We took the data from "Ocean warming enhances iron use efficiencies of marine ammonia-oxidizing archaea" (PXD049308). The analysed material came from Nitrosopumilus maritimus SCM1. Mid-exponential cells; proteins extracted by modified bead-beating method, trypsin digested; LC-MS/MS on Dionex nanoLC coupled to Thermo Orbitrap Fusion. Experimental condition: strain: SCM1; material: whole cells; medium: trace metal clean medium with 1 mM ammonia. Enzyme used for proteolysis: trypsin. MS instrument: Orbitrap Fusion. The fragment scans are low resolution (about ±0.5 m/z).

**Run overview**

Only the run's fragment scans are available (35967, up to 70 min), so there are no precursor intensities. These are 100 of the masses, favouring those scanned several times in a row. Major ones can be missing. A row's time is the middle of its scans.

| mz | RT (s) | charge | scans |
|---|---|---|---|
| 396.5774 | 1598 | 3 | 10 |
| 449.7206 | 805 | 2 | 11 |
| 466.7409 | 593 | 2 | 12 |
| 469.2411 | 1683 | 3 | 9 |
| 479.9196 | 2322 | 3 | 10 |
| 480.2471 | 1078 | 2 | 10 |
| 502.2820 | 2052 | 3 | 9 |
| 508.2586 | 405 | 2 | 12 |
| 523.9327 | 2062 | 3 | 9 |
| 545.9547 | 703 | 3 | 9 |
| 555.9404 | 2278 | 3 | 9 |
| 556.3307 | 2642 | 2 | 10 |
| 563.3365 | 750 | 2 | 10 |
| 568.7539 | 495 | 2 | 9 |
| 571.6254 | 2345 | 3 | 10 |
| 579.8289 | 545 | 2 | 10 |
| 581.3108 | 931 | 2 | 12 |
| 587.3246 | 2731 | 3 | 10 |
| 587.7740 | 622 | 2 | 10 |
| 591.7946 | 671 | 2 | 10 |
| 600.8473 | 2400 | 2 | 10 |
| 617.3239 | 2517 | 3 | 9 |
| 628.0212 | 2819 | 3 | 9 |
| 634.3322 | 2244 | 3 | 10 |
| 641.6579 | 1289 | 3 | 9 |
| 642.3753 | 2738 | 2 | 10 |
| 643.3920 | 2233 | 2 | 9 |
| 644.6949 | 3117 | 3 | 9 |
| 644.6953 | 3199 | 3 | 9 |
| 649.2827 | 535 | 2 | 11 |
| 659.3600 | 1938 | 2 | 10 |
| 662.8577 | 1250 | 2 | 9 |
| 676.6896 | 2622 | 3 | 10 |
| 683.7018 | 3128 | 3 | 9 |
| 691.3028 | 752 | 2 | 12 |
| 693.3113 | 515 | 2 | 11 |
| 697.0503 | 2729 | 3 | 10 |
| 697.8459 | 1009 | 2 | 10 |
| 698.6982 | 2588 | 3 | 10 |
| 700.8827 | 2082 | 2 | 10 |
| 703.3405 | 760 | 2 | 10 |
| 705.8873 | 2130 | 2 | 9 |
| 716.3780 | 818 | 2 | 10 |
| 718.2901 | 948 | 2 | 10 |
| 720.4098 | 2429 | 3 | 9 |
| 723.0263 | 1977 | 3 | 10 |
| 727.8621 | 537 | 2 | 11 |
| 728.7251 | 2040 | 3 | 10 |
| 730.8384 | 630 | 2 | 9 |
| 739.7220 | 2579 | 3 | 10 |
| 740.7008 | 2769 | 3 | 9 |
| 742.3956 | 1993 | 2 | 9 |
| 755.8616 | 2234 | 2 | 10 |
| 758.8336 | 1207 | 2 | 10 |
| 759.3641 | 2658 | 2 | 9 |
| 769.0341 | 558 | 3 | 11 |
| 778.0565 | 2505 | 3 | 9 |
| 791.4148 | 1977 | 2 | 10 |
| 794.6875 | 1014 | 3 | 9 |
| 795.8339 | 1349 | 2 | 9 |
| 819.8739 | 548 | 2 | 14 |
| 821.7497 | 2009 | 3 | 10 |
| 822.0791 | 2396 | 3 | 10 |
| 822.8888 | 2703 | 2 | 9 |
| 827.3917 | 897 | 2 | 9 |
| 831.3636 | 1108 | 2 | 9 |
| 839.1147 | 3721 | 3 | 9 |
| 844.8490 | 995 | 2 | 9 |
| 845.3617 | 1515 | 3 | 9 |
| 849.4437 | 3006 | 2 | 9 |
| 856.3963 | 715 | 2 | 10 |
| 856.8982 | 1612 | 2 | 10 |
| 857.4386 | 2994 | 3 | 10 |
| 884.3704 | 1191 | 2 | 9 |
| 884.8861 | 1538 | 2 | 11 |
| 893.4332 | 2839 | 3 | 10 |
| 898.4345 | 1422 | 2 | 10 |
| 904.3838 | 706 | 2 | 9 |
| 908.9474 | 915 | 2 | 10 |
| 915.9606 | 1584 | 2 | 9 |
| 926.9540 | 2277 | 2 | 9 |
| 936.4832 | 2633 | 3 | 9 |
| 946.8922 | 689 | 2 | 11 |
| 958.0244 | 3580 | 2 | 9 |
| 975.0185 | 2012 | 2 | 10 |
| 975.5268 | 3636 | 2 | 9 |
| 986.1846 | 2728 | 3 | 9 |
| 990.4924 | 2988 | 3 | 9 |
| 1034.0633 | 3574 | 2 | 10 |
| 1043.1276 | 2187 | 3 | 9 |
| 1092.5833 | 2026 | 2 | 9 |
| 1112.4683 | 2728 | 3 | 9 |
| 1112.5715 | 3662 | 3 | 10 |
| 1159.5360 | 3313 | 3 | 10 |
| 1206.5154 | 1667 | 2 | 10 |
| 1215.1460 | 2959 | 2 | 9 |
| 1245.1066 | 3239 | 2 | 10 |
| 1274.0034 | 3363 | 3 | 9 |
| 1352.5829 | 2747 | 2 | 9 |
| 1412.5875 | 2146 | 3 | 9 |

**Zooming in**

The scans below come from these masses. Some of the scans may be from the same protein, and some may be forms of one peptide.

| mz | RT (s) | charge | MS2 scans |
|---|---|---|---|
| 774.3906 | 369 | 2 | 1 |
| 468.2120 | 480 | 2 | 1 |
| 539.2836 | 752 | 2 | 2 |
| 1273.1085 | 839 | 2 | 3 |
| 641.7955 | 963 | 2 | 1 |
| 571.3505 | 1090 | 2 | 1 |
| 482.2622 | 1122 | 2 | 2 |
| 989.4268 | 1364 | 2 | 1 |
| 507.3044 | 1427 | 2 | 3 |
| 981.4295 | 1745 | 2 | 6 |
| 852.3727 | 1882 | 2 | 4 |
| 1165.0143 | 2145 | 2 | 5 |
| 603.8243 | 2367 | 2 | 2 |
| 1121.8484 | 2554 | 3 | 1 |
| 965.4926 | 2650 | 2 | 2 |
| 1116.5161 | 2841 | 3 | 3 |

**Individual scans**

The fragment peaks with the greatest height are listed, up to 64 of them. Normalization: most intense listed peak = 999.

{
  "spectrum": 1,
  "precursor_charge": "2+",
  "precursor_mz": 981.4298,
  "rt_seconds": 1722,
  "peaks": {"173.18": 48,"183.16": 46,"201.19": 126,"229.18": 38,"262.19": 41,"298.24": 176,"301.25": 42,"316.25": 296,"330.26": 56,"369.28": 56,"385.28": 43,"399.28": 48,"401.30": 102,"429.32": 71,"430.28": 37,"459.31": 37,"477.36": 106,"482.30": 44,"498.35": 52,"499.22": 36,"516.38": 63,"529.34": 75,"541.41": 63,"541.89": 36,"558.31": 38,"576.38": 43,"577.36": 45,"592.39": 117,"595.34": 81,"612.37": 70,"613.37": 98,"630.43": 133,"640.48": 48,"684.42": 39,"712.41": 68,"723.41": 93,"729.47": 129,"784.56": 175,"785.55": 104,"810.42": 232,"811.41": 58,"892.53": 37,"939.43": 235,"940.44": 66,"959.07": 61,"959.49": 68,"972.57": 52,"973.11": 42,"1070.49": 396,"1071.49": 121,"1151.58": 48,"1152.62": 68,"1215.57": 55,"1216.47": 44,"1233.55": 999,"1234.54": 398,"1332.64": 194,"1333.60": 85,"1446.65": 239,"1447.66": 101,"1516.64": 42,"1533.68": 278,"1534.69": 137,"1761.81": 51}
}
Likeliest peptide: VTDLSNVYMESMDNTDK
Probability correct: 99%
Could also be: none
Protein: Uncharacterized protein (Nmar_0478, A9A188)
Peak annotations:
a2+	173.18
b2-H2O+	183.16
b2+	201.19
y2+	262.19
b3-H2O+	298.24
b3+	316.25
a4+	401.30
b4+	429.32
y4-H2O+	459.31
y4+	477.36
b5-H2O+	498.35
b5+	516.38
y5+	592.39
b6-H2O+	612.37
b6-NH3+	613.37
b6+	630.43
b7-NH3+	712.41
y6+	723.41
b7+	729.47
y7+	810.42
y7+ isotope	811.41
b8+	892.53
y8+	939.43
y8+ isotope	940.44
prec-H2O++	972.57
y9+	1070.49
y9+ isotope	1071.49
b10+	1152.62
y10-H2O+	1215.57
y10+	1233.55
y10+ isotope	1234.54
y11+	1332.64
y11+ isotope	1333.60
y12+	1446.65
y12+ isotope	1447.66
y13-NH3+	1516.64
y13+	1533.68
y13+ isotope	1534.69
y15+	1761.81

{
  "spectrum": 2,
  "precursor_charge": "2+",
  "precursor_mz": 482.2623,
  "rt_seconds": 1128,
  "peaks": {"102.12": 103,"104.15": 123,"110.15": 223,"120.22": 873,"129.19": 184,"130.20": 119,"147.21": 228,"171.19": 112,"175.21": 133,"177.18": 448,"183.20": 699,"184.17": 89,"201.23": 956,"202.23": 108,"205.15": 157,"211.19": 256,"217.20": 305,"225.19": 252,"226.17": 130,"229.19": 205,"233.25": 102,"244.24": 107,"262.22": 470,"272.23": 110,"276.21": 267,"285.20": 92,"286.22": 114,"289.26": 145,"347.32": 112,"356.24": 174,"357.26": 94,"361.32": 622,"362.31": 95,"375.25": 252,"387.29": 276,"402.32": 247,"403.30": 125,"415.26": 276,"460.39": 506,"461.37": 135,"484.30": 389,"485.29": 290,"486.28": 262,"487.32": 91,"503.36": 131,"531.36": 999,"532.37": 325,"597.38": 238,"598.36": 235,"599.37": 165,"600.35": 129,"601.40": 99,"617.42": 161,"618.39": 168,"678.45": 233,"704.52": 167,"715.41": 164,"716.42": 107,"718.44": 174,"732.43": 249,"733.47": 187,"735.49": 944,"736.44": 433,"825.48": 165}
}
Likeliest peptide: EVGFAVVDK
Probability correct: 99%
Could also be: none
Protein: Uncharacterized protein (Nmar_0478, A9A188)
Peak annotations:
a1+	102.12
imm. F	120.22
y1-H2O+	129.19
y1+	147.21
a2+	201.23
b2-H2O+	211.19
b2+	229.19
y2-H2O+	244.24
y2+	262.22
b3+	286.22
y3+	361.32
y3+ isotope	362.31
b4-H2O+	415.26
y4+	460.39
y4+ isotope	461.37
y5+	531.36
y5+ isotope	532.37
y6+	678.45
y7-NH3+	718.44
y7+	735.49
y7+ isotope	736.44

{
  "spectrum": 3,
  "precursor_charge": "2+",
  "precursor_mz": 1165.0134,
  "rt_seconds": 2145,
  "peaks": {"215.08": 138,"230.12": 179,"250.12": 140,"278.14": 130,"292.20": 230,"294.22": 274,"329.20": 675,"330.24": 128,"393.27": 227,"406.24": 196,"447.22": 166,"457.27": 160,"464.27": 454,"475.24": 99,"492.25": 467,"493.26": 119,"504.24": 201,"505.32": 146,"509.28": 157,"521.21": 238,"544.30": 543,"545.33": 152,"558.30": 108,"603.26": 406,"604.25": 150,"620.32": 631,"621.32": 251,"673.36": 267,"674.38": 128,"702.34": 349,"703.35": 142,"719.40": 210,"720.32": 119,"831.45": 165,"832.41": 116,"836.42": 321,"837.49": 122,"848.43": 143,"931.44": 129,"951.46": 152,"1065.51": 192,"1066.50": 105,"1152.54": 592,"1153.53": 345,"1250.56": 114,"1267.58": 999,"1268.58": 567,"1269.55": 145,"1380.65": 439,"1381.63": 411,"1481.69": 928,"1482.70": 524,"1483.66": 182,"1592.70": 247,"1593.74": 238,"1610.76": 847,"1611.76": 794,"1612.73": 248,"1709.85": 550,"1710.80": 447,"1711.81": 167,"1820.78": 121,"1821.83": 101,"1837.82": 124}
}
Likeliest peptide: VDNYQVETLDSNDYESYFK
Probability correct: 99%
Could also be: none
Protein: Uncharacterized protein (Nmar_0478, A9A188)
Peak annotations:
b2+	215.08
y2+	294.22
b3+	329.20
y3+	457.27
a4+	464.27
b4-NH3+	475.24
b4+	492.25
b4+ isotope	493.26
y4+	544.30
y4+ isotope	545.33
b5-NH3+	603.26
b5-NH3+ isotope	604.25
b5+	620.32
b5+ isotope	621.32
y5+	673.36
y5+ isotope	674.38
b6-NH3+	702.34
b6-NH3+ isotope	703.35
b6+	719.40
b6+ isotope	720.32
b7-NH3+	831.45
y6+	836.42
y6+ isotope	837.49
b7+	848.43
b8-H2O+	931.44
y7+	951.46
y8+	1065.51
y8+ isotope	1066.50
y9+	1152.54
y9+ isotope	1153.53
y10-NH3+	1250.56
y10+	1267.58
y10+ isotope	1268.58
y11+	1380.65
y11+ isotope	1381.63
y12+	1481.69
y12+ isotope	1482.70
y13-H2O+	1592.70
y13+	1610.76
y13+ isotope	1611.76
y14+	1709.85
y14+ isotope	1710.80
y15-NH3+	1820.78
y15-NH3+ isotope	1821.83
y15+	1837.82

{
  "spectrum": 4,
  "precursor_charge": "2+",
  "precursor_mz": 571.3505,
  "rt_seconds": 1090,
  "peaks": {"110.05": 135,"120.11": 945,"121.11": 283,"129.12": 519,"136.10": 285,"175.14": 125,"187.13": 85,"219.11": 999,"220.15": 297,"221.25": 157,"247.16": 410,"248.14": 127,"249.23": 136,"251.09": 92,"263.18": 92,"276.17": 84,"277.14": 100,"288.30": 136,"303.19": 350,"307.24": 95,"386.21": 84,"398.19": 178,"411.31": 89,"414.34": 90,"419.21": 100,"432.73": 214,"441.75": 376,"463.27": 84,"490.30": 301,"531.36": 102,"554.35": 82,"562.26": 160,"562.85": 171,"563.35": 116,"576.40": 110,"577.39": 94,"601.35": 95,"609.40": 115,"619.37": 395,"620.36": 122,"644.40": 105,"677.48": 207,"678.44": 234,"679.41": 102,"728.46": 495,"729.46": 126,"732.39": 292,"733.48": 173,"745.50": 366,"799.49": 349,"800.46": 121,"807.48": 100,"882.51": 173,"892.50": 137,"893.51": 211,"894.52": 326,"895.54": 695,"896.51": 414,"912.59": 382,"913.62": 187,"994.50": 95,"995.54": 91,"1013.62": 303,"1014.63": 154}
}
Likeliest peptide: KTIAPTLELR
Probability correct: 99%
Could also be: none
Protein: Uncharacterized protein (Nmar_0478, A9A188)
Peak annotations:
y1+	175.14
y2+	288.30
a4+	386.21
b4+	414.34
prec-H2O++	562.26
y6+	728.46
y6+ isotope	729.46
y7+	799.49
y7+ isotope	800.46
y8+	912.59
y8+ isotope	913.62
y9+	1013.62
y9+ isotope	1014.63

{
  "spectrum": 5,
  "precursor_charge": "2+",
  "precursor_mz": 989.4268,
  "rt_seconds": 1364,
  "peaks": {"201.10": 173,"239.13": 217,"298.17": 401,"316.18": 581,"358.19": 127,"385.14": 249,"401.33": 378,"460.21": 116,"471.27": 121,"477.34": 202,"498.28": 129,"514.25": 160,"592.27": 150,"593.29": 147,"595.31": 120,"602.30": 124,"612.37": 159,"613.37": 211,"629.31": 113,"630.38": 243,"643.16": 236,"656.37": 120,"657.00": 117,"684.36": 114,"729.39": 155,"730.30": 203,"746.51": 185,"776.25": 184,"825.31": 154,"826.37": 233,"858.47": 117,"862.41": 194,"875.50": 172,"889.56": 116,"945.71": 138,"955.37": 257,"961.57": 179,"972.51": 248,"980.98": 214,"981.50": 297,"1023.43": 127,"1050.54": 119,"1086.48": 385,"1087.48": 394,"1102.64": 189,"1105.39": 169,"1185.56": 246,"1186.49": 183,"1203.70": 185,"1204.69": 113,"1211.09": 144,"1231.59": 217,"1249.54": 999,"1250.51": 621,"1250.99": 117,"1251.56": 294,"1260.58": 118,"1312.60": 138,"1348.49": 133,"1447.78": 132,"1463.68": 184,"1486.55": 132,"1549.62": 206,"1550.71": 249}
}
Compared with scan 1, the neutral mass is about 15.99 Da heavier. The peaks in common include that scan's b2+, b3+, b6+, b7+, y4+ and y5+. Shifted by that mass: that scan's y7+ to 826.37, y8+ to 955.37, y9+ to 1086.48, y10+ to 1249.54, y11+ to 1348.49.
Likeliest peptide: VTDLSNVYMESM[Oxidation]DNTDK
Probability correct: 99%
Could also be: none
Protein: Uncharacterized protein (Nmar_0478, A9A188)
Peak annotations:
b2+	201.10
b3-H2O+	298.17
b3+	316.18
a4+	401.33
y4-NH3+	460.21
y4+	477.34
b5-H2O+	498.28
y5+	592.27
a6+	602.30
b6-H2O+	612.37
b6-NH3+	613.37
b6+	630.38
b7+	729.39
y7+	826.37
b8-NH3+	875.50
y15++	889.56
y8+	955.37
b9+	1023.43
y9+	1086.48
y10+	1249.54
y10+ isotope	1250.51
y11+	1348.49
y13+	1549.62
y13+ isotope	1550.71

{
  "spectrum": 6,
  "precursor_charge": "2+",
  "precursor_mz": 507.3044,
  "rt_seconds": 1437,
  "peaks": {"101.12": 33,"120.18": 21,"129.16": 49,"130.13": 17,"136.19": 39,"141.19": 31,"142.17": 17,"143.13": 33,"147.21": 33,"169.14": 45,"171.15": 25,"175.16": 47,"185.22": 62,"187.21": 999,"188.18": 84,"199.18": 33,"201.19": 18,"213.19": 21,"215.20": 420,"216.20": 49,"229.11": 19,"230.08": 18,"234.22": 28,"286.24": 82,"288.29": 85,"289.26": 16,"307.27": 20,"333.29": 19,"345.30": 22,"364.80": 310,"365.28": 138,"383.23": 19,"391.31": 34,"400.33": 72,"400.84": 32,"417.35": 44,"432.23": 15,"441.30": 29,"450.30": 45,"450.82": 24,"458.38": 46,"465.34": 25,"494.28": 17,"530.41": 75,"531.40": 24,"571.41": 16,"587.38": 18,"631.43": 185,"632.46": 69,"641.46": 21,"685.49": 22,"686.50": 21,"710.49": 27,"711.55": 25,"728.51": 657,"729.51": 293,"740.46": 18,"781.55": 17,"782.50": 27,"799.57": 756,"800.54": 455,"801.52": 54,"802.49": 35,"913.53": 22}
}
Relative to scan 4, the neutral mass is about 128.09 Da lighter. The peaks in common include that scan's y1+, y2+, y6+ and y7+. Moved by the same mass: that scan's b4+ to 286.24 (b3+ here).
Likeliest peptide: TIAPTLELR
Probability correct: 99%
Could also be: none
Protein: Uncharacterized protein (Nmar_0478, A9A188)
Peak annotations:
y1+	175.16
a2+	187.21
b2+	215.20
b3+	286.24
y2+	288.29
y6++	364.80
b4-H2O+	365.28
y3+	417.35
y4+	530.41
y4+ isotope	531.40
y5+	631.43
y5+ isotope	632.46
y6-H2O+	710.49
y6+	728.51
y6+ isotope	729.51
y7-H2O+	781.55
y7-NH3+	782.50
y7+	799.57
y7+ isotope	800.54

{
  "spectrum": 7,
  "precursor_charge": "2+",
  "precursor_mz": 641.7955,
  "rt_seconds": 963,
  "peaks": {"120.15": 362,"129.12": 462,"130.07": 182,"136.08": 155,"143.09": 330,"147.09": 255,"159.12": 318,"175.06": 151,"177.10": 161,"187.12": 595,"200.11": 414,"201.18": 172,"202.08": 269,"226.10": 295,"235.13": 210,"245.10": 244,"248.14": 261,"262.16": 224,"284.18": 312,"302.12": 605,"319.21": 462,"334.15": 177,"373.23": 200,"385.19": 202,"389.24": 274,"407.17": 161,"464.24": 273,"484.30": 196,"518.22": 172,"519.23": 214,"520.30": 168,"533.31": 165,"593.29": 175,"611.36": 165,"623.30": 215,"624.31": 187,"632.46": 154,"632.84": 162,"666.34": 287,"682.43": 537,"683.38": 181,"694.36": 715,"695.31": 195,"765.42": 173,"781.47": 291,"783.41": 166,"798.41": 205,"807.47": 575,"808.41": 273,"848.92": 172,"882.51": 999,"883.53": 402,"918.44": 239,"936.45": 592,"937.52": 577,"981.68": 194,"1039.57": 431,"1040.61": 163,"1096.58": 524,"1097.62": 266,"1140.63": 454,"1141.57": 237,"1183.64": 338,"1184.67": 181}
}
Likeliest peptide: AAGFEITESDDK
Probability correct: 99%
Could also be: none
Protein: Signal recognition particle, subunit SRP19 (SRP19) (Nmar_0519, A9A202)
Peak annotations:
imm. F	120.15
y1-H2O+	129.12
b2+	143.09
y1+	147.09
b3+	200.11
y2+	262.16
a4+	319.21
y4+	464.24
y5+	593.29
prec-H2O++	632.84
y6+	694.36
y6+ isotope	695.31
y7+	807.47
y7+ isotope	808.41
y8-H2O+	918.44
y8+	936.45
y10+	1140.63
y10+ isotope	1141.57

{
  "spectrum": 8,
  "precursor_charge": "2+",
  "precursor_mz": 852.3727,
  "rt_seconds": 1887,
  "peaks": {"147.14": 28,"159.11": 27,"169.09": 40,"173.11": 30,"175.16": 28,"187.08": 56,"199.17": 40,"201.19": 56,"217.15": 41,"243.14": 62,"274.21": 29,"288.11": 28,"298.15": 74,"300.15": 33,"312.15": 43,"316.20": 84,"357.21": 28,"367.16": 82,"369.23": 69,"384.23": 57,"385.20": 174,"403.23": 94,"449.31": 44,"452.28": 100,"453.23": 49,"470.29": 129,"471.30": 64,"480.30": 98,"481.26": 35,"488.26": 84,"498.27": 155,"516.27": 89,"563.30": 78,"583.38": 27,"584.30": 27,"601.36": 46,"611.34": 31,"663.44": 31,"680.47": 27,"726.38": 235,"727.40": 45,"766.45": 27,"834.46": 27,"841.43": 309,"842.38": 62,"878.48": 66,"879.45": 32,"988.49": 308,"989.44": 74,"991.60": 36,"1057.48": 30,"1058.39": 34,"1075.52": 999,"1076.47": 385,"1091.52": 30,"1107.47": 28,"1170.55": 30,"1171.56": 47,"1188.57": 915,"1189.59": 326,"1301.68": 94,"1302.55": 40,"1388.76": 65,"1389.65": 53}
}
Likeliest peptide: EGESILSFDYNNC[Carbamidomethyl]R
Probability correct: 99%
Could also be: none
Protein: Uncharacterized protein (Nmar_0478, A9A188)
Peak annotations:
a2+	159.11
b2-H2O+	169.09
y1+	175.16
b2+	187.08
a3+	288.11
b3-H2O+	298.15
b3+	316.20
b4-H2O+	385.20
b4+	403.23
y3+	449.31
a5+	488.26
b5-H2O+	498.27
b5+	516.27
y4+	563.30
a6+	601.36
b6-H2O+	611.34
y5+	726.38
y5+ isotope	727.40
y6+	841.43
y6+ isotope	842.38
y7+	988.49
y7+ isotope	989.44
y8-H2O+	1057.48
y8-NH3+	1058.39
y8+	1075.52
y8+ isotope	1076.47
y9-H2O+	1170.55
y9-NH3+	1171.56
y9+	1188.57
y9+ isotope	1189.59
y10+	1301.68
y10+ isotope	1302.55
y11+	1388.76
y11+ isotope	1389.65

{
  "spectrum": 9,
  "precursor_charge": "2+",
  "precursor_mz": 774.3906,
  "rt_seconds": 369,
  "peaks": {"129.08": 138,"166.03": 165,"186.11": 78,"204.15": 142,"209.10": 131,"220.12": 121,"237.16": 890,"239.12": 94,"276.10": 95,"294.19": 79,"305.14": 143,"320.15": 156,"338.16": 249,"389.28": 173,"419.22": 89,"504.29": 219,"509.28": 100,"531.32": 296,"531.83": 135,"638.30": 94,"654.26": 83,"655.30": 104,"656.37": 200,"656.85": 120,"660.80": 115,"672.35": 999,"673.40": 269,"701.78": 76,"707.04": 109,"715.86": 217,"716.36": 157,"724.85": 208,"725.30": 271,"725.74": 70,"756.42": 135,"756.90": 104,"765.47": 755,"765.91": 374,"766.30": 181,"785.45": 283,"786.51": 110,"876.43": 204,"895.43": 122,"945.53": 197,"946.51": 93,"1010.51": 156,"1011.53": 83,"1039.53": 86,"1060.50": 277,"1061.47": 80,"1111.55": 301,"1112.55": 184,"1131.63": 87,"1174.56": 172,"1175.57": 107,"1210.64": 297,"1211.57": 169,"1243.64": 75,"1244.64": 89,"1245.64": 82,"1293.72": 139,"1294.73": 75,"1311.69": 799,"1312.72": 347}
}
Likeliest peptide: VHTVTDKEEGFTGK
Probability correct: 99%
Could also be: none
Protein: Uncharacterized protein (Nmar_0478, A9A188)
Peak annotations:
y1-H2O+	129.08
y2-H2O+	186.11
y2+	204.15
a2+	209.10
b2+	237.16
y3+	305.14
b3-H2O+	320.15
b3+	338.16
b4-H2O+	419.22
y5+	509.28
y6+	638.30
y12++	656.37
b13++	701.78
y13++	724.85
prec-H2O++	765.47
y8+	895.43
y9+	1010.51
y9+ isotope	1011.53
b9+	1039.53
y10+	1111.55
y10+ isotope	1112.55
y11+	1210.64
y11+ isotope	1211.57
b11+	1243.64
y12+	1311.69
y12+ isotope	1312.72

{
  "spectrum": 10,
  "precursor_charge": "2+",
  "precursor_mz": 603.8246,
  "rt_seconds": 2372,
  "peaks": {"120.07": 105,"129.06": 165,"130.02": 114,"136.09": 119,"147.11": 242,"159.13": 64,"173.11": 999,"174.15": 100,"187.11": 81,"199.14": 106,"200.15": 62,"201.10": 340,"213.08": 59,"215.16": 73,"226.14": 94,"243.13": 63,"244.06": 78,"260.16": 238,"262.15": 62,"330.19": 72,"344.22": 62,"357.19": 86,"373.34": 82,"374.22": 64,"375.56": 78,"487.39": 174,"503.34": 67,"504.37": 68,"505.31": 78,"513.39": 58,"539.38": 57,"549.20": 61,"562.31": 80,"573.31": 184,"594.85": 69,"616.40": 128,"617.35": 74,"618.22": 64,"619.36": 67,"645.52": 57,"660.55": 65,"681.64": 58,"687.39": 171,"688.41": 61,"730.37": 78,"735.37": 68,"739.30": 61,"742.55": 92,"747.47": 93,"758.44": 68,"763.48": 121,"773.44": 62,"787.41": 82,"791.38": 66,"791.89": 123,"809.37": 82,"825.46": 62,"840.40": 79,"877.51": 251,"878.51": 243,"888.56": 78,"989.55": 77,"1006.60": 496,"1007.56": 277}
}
Likeliest peptide: SLENFENLLK
Probability correct: 99%
Could also be: none
Protein: non-specific serine/threonine protein kinase (Nmar_1783, A9A3X9)
Peak annotations:
imm. F	120.07
y1-H2O+	129.06
y1+	147.11
a2+	173.11
b2+	201.10
y2-NH3+	243.13
y2+	260.16
b3+	330.19
y3+	373.34
y4+	487.39
b5-H2O+	573.31
prec-H2O++	594.85
y5+	616.40
y6+	763.48
y7+	877.51
y8-NH3+	989.55
y8+	1006.60
y8+ isotope	1007.56

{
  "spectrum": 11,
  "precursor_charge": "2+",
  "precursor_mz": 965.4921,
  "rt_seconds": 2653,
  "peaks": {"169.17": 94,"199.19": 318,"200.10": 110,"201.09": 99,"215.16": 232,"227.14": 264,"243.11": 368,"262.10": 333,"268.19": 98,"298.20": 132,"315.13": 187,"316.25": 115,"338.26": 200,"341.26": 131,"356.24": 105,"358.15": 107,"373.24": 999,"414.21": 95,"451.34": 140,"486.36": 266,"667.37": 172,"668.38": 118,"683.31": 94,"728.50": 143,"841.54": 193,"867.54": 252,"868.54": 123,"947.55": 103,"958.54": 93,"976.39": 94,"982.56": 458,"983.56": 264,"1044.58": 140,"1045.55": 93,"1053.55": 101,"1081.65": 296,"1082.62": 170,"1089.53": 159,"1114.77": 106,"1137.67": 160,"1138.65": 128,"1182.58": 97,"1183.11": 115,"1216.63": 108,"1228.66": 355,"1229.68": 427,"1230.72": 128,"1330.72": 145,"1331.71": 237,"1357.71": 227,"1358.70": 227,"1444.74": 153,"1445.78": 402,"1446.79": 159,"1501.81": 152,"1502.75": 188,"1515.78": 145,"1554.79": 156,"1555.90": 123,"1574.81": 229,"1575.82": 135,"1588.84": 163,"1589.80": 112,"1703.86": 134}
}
Likeliest peptide: ELLEDTDC[Carbamidomethyl]IIEIIPEK
Probability correct: 99%
Could also be: none
Protein: Pyridoxamine 5'-phosphate oxidase-related FMN-binding (Nmar_0178, A9A1V3)
Peak annotations:
a2+	215.16
b2+	243.11
b3-H2O+	338.26
b3+	356.24
y3+	373.24
y4+	486.36
b6-H2O+	683.31
y6+	728.50
y7+	841.54
b8+	976.39
b9+	1089.53
y9+	1114.77
y10+	1229.68
y10+ isotope	1230.72
y11+	1330.72
b11+	1331.71
b12+	1444.74
y12+	1445.78
y12+ isotope	1446.79
y13+	1574.81
y13+ isotope	1575.82

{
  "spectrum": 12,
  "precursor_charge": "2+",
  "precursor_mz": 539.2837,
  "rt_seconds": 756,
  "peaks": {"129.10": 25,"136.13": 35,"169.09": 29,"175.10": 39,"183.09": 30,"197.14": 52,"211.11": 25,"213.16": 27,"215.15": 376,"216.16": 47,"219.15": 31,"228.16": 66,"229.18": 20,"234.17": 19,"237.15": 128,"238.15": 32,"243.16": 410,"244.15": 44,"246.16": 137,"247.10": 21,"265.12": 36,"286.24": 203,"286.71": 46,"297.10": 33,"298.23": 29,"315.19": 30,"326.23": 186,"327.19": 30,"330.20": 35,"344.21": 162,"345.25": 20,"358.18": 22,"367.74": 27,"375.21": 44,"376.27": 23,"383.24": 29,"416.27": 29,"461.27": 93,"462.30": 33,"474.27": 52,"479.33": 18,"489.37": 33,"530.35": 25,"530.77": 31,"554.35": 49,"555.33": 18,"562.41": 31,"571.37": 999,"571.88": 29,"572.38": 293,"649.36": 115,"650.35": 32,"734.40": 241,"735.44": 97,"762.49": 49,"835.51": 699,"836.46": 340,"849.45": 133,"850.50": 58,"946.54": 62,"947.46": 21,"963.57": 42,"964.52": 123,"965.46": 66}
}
Likeliest peptide: LETYPVEAR
Probability correct: 99%
Could also be: none
Protein: Rieske (2Fe-2S) domain protein (Nmar_0965, A9A2F0)
Peak annotations:
imm. Y	136.13
y1+	175.10
a2+	215.15
y2-H2O+	228.16
b2+	243.16
y2+	246.16
y5++	286.24
b3-H2O+	326.23
b3+	344.21
y3-NH3+	358.18
y6++	367.74
y3+	375.21
y4+	474.27
prec-H2O++	530.35
y5-NH3+	554.35
y5-NH3+ isotope	555.33
y5+	571.37
y6+	734.40
y6+ isotope	735.44
y7+	835.51
y7+ isotope	836.46
y8-H2O+	946.54
y8+	964.52
y8+ isotope	965.46

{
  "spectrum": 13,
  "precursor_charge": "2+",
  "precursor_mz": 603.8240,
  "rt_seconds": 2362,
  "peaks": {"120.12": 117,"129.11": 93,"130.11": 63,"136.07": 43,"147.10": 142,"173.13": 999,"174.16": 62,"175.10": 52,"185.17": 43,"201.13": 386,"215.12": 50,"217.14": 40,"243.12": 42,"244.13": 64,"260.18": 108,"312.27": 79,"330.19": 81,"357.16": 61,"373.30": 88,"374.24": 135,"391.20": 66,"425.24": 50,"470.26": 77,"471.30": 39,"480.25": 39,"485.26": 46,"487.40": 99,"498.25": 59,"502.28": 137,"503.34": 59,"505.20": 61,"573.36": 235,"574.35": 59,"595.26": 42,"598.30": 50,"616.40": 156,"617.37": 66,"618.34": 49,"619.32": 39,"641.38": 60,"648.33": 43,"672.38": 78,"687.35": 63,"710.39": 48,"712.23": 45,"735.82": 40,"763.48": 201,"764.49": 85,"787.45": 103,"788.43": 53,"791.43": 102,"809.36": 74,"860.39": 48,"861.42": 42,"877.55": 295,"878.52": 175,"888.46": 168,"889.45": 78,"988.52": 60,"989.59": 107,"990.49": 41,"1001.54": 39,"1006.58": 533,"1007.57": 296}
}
Same precursor as scan 10 and at about the same time. Shared peaks include scan 10's y1+, y2+, y3+, y4+, y5+, y6+, y7+ and y8+.
Likeliest peptide: SLENFENLLK
Probability correct: 99%
Could also be: none
Protein: non-specific serine/threonine protein kinase (Nmar_1783, A9A3X9)
Peak annotations:
imm. F	120.12
y1-H2O+	129.11
y1+	147.10
a2+	173.13
b2+	201.13
y2-NH3+	243.12
y2+	260.18
b3-H2O+	312.27
b3+	330.19
y3+	373.30
y4-NH3+	470.26
y4+	487.40
b5-H2O+	573.36
y5-H2O+	598.30
y5+	616.40
y5+ isotope	617.37
y6+	763.48
y6+ isotope	764.49
y7-NH3+	860.39
y7+	877.55
y7+ isotope	878.52
y8-H2O+	988.52
y8-NH3+	989.59
y8-NH3+ isotope	990.49
y8+	1006.58
y8+ isotope	1007.57

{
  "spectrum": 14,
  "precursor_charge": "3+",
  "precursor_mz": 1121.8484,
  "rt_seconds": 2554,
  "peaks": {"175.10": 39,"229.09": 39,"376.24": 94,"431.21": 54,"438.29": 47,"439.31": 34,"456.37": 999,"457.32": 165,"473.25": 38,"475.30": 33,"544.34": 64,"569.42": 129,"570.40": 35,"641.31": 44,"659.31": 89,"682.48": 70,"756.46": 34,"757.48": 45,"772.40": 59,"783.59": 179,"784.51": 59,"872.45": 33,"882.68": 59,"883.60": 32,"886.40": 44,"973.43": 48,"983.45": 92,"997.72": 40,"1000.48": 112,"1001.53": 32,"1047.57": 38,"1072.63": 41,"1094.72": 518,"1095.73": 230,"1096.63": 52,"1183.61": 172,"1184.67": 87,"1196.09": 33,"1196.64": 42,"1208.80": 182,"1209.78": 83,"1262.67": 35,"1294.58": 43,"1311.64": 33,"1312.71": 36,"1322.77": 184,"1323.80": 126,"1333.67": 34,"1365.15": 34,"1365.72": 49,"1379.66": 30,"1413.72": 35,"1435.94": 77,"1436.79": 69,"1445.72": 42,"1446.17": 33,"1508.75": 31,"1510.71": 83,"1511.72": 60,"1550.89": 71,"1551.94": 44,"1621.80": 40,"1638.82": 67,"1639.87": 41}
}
Likeliest peptide: IDFVC[Carbamidomethyl]SGITSNHEFVM[Oxidation]PTEPITDFGDSGFK
Probability correct: 90%
Could also be: none
Protein: Uncharacterized protein (Nmar_0478, A9A188)
Peak annotations:
b2+	229.09
b3+	376.24
y4+	438.29
b4+	475.30
y7+	757.48
y8+	872.45
y9+	973.43
y11+	1183.61
y11+ isotope	1184.67
b21++	1196.09
y12-H2O+	1294.58
y25++	1365.15
y13+	1413.72
y14+	1510.71
y14+ isotope	1511.72

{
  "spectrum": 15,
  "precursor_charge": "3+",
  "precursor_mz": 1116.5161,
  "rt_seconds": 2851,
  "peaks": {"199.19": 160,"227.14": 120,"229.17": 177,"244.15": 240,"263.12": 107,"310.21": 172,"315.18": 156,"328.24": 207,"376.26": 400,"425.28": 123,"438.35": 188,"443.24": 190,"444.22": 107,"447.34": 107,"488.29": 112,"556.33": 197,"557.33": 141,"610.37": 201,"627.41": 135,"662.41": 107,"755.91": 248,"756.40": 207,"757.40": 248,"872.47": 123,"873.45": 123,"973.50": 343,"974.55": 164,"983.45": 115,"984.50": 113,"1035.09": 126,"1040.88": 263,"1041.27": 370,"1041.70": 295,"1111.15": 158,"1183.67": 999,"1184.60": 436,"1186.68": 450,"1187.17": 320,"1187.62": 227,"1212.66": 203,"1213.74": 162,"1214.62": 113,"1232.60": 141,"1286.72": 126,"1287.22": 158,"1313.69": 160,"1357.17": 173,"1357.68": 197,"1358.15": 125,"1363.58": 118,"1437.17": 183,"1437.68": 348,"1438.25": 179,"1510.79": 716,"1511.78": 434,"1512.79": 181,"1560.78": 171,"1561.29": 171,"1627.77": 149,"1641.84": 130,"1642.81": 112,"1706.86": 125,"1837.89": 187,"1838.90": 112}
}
Against scan 14, this peptide measures about 16.00 Da lighter. Recurring here: scan 14's b2+, b3+, y4+, y7+, y8+, y9+, y11+ and y14+. Moved by the same mass, divided by the ion's charge: scan 14's y25++ to 1357.17.
Likeliest peptide: IDFVC[Carbamidomethyl]SGITSNHEFVMPTEPITDFGDSGFK
Probability correct: 90%
Could also be: none
Protein: Uncharacterized protein (Nmar_0478, A9A188)
Peak annotations:
b2+	229.17
b3+	376.26
y4+	438.35
a4+	447.34
y6+	610.37
y14++	755.91
y7+	757.40
y8+	872.47
y9+	973.50
y9+ isotope	974.55
y28+++	1040.88
y11+	1183.67
y11+ isotope	1184.60
b23-H2O++	1287.22
y24++ or b12-H2O+	1313.69
y25++	1357.17
y26++	1437.17
y14+	1510.79
y14+ isotope	1511.78
y15+	1641.84
y15+ isotope	1642.81
b15+	1706.86
b16+	1837.89
b16+ isotope	1838.90

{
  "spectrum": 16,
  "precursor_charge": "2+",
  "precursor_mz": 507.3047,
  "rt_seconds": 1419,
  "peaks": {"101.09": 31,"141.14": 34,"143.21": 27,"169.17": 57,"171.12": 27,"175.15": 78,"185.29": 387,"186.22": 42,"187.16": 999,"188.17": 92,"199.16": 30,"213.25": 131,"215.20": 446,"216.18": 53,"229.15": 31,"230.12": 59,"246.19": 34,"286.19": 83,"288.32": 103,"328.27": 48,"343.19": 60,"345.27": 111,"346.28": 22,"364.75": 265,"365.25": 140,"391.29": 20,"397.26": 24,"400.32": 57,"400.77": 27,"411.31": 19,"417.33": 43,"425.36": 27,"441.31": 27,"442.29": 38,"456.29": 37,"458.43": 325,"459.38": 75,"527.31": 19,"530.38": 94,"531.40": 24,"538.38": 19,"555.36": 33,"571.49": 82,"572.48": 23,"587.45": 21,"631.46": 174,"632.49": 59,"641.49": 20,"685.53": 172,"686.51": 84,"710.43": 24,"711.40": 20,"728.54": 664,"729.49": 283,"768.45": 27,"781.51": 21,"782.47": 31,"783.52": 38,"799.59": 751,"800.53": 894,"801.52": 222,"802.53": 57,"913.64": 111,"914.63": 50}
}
Same precursor as scan 6 and at about the same time. Shared peaks include scan 6's y1+, y2+, y3+, y4+, y5+, y6+, y6++ and y7+.
Likeliest peptide: TIAPTLELR
Probability correct: 99%
Could also be: none
Protein: Uncharacterized protein (Nmar_0478, A9A188)
Peak annotations:
y1+	175.15
a2+	187.16
b2+	215.20
b3+	286.19
y2+	288.32
y6++	364.75
b4-H2O+	365.25
y3+	417.33
y4+	530.38
y4+ isotope	531.40
y5+	631.46
y5+ isotope	632.49
y6-H2O+	710.43
y6+	728.54
y6+ isotope	729.49
y7-H2O+	781.51
y7-NH3+	782.47
y7+	799.59

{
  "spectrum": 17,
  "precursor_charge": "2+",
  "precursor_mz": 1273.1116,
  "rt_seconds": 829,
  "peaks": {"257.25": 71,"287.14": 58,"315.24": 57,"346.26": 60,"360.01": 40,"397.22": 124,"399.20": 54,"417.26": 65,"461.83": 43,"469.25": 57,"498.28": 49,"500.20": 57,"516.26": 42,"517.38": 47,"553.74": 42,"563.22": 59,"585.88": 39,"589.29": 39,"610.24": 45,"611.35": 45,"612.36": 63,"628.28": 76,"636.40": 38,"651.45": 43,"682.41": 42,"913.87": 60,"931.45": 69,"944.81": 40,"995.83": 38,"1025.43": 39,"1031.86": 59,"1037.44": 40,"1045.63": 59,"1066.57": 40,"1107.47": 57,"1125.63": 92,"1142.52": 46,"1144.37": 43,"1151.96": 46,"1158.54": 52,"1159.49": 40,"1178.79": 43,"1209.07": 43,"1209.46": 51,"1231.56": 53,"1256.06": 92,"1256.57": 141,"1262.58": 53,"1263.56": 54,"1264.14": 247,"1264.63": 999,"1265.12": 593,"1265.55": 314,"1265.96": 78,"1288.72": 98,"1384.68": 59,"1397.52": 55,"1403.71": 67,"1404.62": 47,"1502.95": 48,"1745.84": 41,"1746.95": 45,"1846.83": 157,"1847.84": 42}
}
Likeliest peptide: QGEVLTATENVDNENGDKDVAAQK
Probability correct: 99%
Could also be: none
Protein: Uncharacterized protein (Nmar_0478, A9A188)
Peak annotations:
y2-H2O+	257.25
a3+	287.14
b3+	315.24
y3+	346.26
b4-NH3+	397.22
y4-H2O+	399.20
y4+	417.26
y5-H2O+	498.28
y5+	516.26
b6-H2O+	610.24
b6-NH3+	611.35
b6+	628.28
b7-NH3+	682.41
y9+	931.45
b10-H2O+	1025.43
y10+	1045.63
y20++	1066.57
b11-NH3+	1125.63
b11+	1142.52
y23++	1209.07
prec-H2O++	1264.14
y12+	1288.72
y13+	1403.71
y13+ isotope	1404.62
y16+	1745.84
y16+ isotope	1746.95
y17+	1846.83
y17+ isotope	1847.84

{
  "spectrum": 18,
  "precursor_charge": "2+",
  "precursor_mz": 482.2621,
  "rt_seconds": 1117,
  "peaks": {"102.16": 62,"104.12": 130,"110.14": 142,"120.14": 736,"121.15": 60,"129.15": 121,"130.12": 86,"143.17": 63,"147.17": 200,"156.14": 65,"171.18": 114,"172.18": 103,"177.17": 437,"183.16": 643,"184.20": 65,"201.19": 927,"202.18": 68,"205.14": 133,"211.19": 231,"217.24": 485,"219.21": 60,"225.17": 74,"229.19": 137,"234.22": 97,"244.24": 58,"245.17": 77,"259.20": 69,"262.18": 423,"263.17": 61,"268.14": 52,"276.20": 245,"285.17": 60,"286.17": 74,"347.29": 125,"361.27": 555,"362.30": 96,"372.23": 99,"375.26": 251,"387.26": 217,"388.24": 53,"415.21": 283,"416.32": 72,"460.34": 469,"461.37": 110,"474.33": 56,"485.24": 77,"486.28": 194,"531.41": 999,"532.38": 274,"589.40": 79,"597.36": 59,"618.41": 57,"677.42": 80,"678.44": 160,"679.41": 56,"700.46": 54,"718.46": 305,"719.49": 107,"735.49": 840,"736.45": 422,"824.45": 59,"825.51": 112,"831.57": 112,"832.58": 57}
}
The same precursor as scan 2 and at about the same time. Shared peaks include scan 2's b3+, y1+, y2+, y3+, y4+, y5+, y6+ and y7+.
Likeliest peptide: EVGFAVVDK
Probability correct: 99%
Could also be: none
Protein: Uncharacterized protein (Nmar_0478, A9A188)
Peak annotations:
a1+	102.16
imm. F	120.14
y1-H2O+	129.15
y1+	147.17
a2+	201.19
b2-H2O+	211.19
b2+	229.19
y2-H2O+	244.24
y2-NH3+	245.17
y2+	262.18
b3-H2O+	268.14
b3+	286.17
y3+	361.27
y3+ isotope	362.30
b4-H2O+	415.21
b4-H2O+ isotope	416.32
y4+	460.34
y4+ isotope	461.37
b5-H2O+	486.28
y5+	531.41
y5+ isotope	532.38
y6+	678.44
y6+ isotope	679.41
y7-NH3+	718.46
y7-NH3+ isotope	719.49
y7+	735.49
y7+ isotope	736.45

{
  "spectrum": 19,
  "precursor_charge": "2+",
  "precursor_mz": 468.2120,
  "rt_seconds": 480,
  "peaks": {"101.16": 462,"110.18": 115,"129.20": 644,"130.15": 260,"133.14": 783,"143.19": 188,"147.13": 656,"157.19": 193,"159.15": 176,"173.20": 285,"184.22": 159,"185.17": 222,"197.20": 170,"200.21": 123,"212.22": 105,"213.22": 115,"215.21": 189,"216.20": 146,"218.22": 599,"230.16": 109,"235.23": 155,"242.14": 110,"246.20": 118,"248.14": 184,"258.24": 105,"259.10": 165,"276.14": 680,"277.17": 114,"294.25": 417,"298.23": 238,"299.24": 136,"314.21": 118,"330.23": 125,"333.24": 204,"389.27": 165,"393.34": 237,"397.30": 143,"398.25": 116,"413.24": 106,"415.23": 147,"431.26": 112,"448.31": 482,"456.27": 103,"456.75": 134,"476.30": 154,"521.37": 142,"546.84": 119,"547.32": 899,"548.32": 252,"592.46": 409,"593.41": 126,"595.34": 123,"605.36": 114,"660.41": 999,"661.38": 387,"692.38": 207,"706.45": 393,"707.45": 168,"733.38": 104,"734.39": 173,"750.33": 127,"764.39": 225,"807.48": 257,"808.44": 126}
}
Likeliest peptide: DC[Carbamidomethyl]LVDDAK
Probability correct: 99%
Could also be: none
Protein: Uncharacterized protein (Nmar_0478, A9A188)
Peak annotations:
y1-H2O+	129.20
y1+	147.13
y2-H2O+	200.21
y2+	218.22
a2+	248.14
b2+	276.14
y3+	333.24
b3+	389.27
y4-NH3+	431.26
y4+	448.31
y5+	547.32
y5+ isotope	548.32
y6+	660.41
y6+ isotope	661.38

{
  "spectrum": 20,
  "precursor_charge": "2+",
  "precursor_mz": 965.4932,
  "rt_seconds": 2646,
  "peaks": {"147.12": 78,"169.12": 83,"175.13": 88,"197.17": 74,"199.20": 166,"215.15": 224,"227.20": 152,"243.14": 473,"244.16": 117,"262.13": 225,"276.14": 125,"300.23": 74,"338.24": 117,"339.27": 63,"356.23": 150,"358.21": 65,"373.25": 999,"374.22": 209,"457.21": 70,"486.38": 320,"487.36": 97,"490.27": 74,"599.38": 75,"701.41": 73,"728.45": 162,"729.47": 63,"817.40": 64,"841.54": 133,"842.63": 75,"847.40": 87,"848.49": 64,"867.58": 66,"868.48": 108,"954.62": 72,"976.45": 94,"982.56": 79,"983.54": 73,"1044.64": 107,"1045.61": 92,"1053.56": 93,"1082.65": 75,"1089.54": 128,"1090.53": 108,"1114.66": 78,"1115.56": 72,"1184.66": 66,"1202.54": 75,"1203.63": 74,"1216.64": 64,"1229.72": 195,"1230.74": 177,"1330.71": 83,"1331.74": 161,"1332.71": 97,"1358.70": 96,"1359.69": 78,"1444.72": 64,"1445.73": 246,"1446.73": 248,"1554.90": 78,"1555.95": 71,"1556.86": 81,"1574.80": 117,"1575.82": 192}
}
The same precursor as scan 11 and at about the same time. Shared peaks include scan 11's y4+, y6+, y7+, y9+, y10+, y11+, y12+ and y13+.
Likeliest peptide: ELLEDTDC[Carbamidomethyl]IIEIIPEK
Probability correct: 99%
Could also be: none
Protein: Pyridoxamine 5'-phosphate oxidase-related FMN-binding (Nmar_0178, A9A1V3)
Peak annotations:
y1+	147.12
a2+	215.15
b2+	243.14
y2+	276.14
b3-H2O+	338.24
b3+	356.23
y3+	373.25
y3+ isotope	374.22
a4+	457.21
y4+	486.38
y4+ isotope	487.36
y5+	599.38
b6+	701.41
y6+	728.45
y6+ isotope	729.47
y7+	841.54
y7+ isotope	842.63
y8+	954.62
b8+	976.45
b9+	1089.54
b9+ isotope	1090.53
y9+	1114.66
b10-H2O+	1184.66
b10+	1202.54
y10+	1229.72
y10+ isotope	1230.74
y11+	1330.71
b11+	1331.74
b11+ isotope	1332.71
b12+	1444.72
y12+	1445.73
y12+ isotope	1446.73
y13-H2O+	1556.86
y13+	1574.80

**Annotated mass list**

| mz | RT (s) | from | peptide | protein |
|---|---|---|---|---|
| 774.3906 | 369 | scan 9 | VHTVTDKEEGFTGK | Uncharacterized protein (A9A188) |
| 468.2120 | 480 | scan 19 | DC[Carbamidomethyl]LVDDAK | Uncharacterized protein (A9A188) |
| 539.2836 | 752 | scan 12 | LETYPVEAR | Rieske (2Fe-2S) domain protein (A9A2F0) |
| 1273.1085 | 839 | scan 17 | QGEVLTATENVDNENGDKDVAAQK | Uncharacterized protein (A9A188) |
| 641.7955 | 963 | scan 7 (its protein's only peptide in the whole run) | AAGFEITESDDK | Signal recognition particle, subunit SRP19 (SRP19) (A9A202) (rests on one peptide) |
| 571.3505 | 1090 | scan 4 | KTIAPTLELR | Uncharacterized protein (A9A188) |
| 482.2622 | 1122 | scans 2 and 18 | EVGFAVVDK | Uncharacterized protein (A9A188) |
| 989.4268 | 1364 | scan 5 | VTDLSNVYMESM[Oxidation]DNTDK | Uncharacterized protein (A9A188) |
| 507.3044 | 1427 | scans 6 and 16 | TIAPTLELR | Uncharacterized protein (A9A188) |
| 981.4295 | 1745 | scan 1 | VTDLSNVYMESMDNTDK | Uncharacterized protein (A9A188) |
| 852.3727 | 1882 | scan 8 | EGESILSFDYNNC[Carbamidomethyl]R | Uncharacterized protein (A9A188) |
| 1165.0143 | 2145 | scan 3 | VDNYQVETLDSNDYESYFK | Uncharacterized protein (A9A188) |
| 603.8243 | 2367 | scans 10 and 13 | SLENFENLLK | non-specific serine/threonine protein kinase (A9A3X9) |
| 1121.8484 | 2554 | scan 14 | IDFVC[Carbamidomethyl]SGITSNHEFVM[Oxidation]PTEPITDFGDSGFK | Uncharacterized protein (A9A188) |
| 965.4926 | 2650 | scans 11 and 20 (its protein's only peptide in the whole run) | ELLEDTDC[Carbamidomethyl]IIEIIPEK | Pyridoxamine 5'-phosphate oxidase-related FMN-binding (A9A1V3) (rests on one peptide) |
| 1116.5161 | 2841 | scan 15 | IDFVC[Carbamidomethyl]SGITSNHEFVMPTEPITDFGDSGFK | Uncharacterized protein (A9A188) |

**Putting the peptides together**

- Scans 1, 2, 3, 4, 5, 6, 8, 9, 14, 15, 16, 17, 18 and 19: 10 peptides of Uncharacterized protein (Nmar_0478, A9A188). These scans cover residues 121-192, 287-308, 343-359, 383-406 and 410-419 of its 543 residues.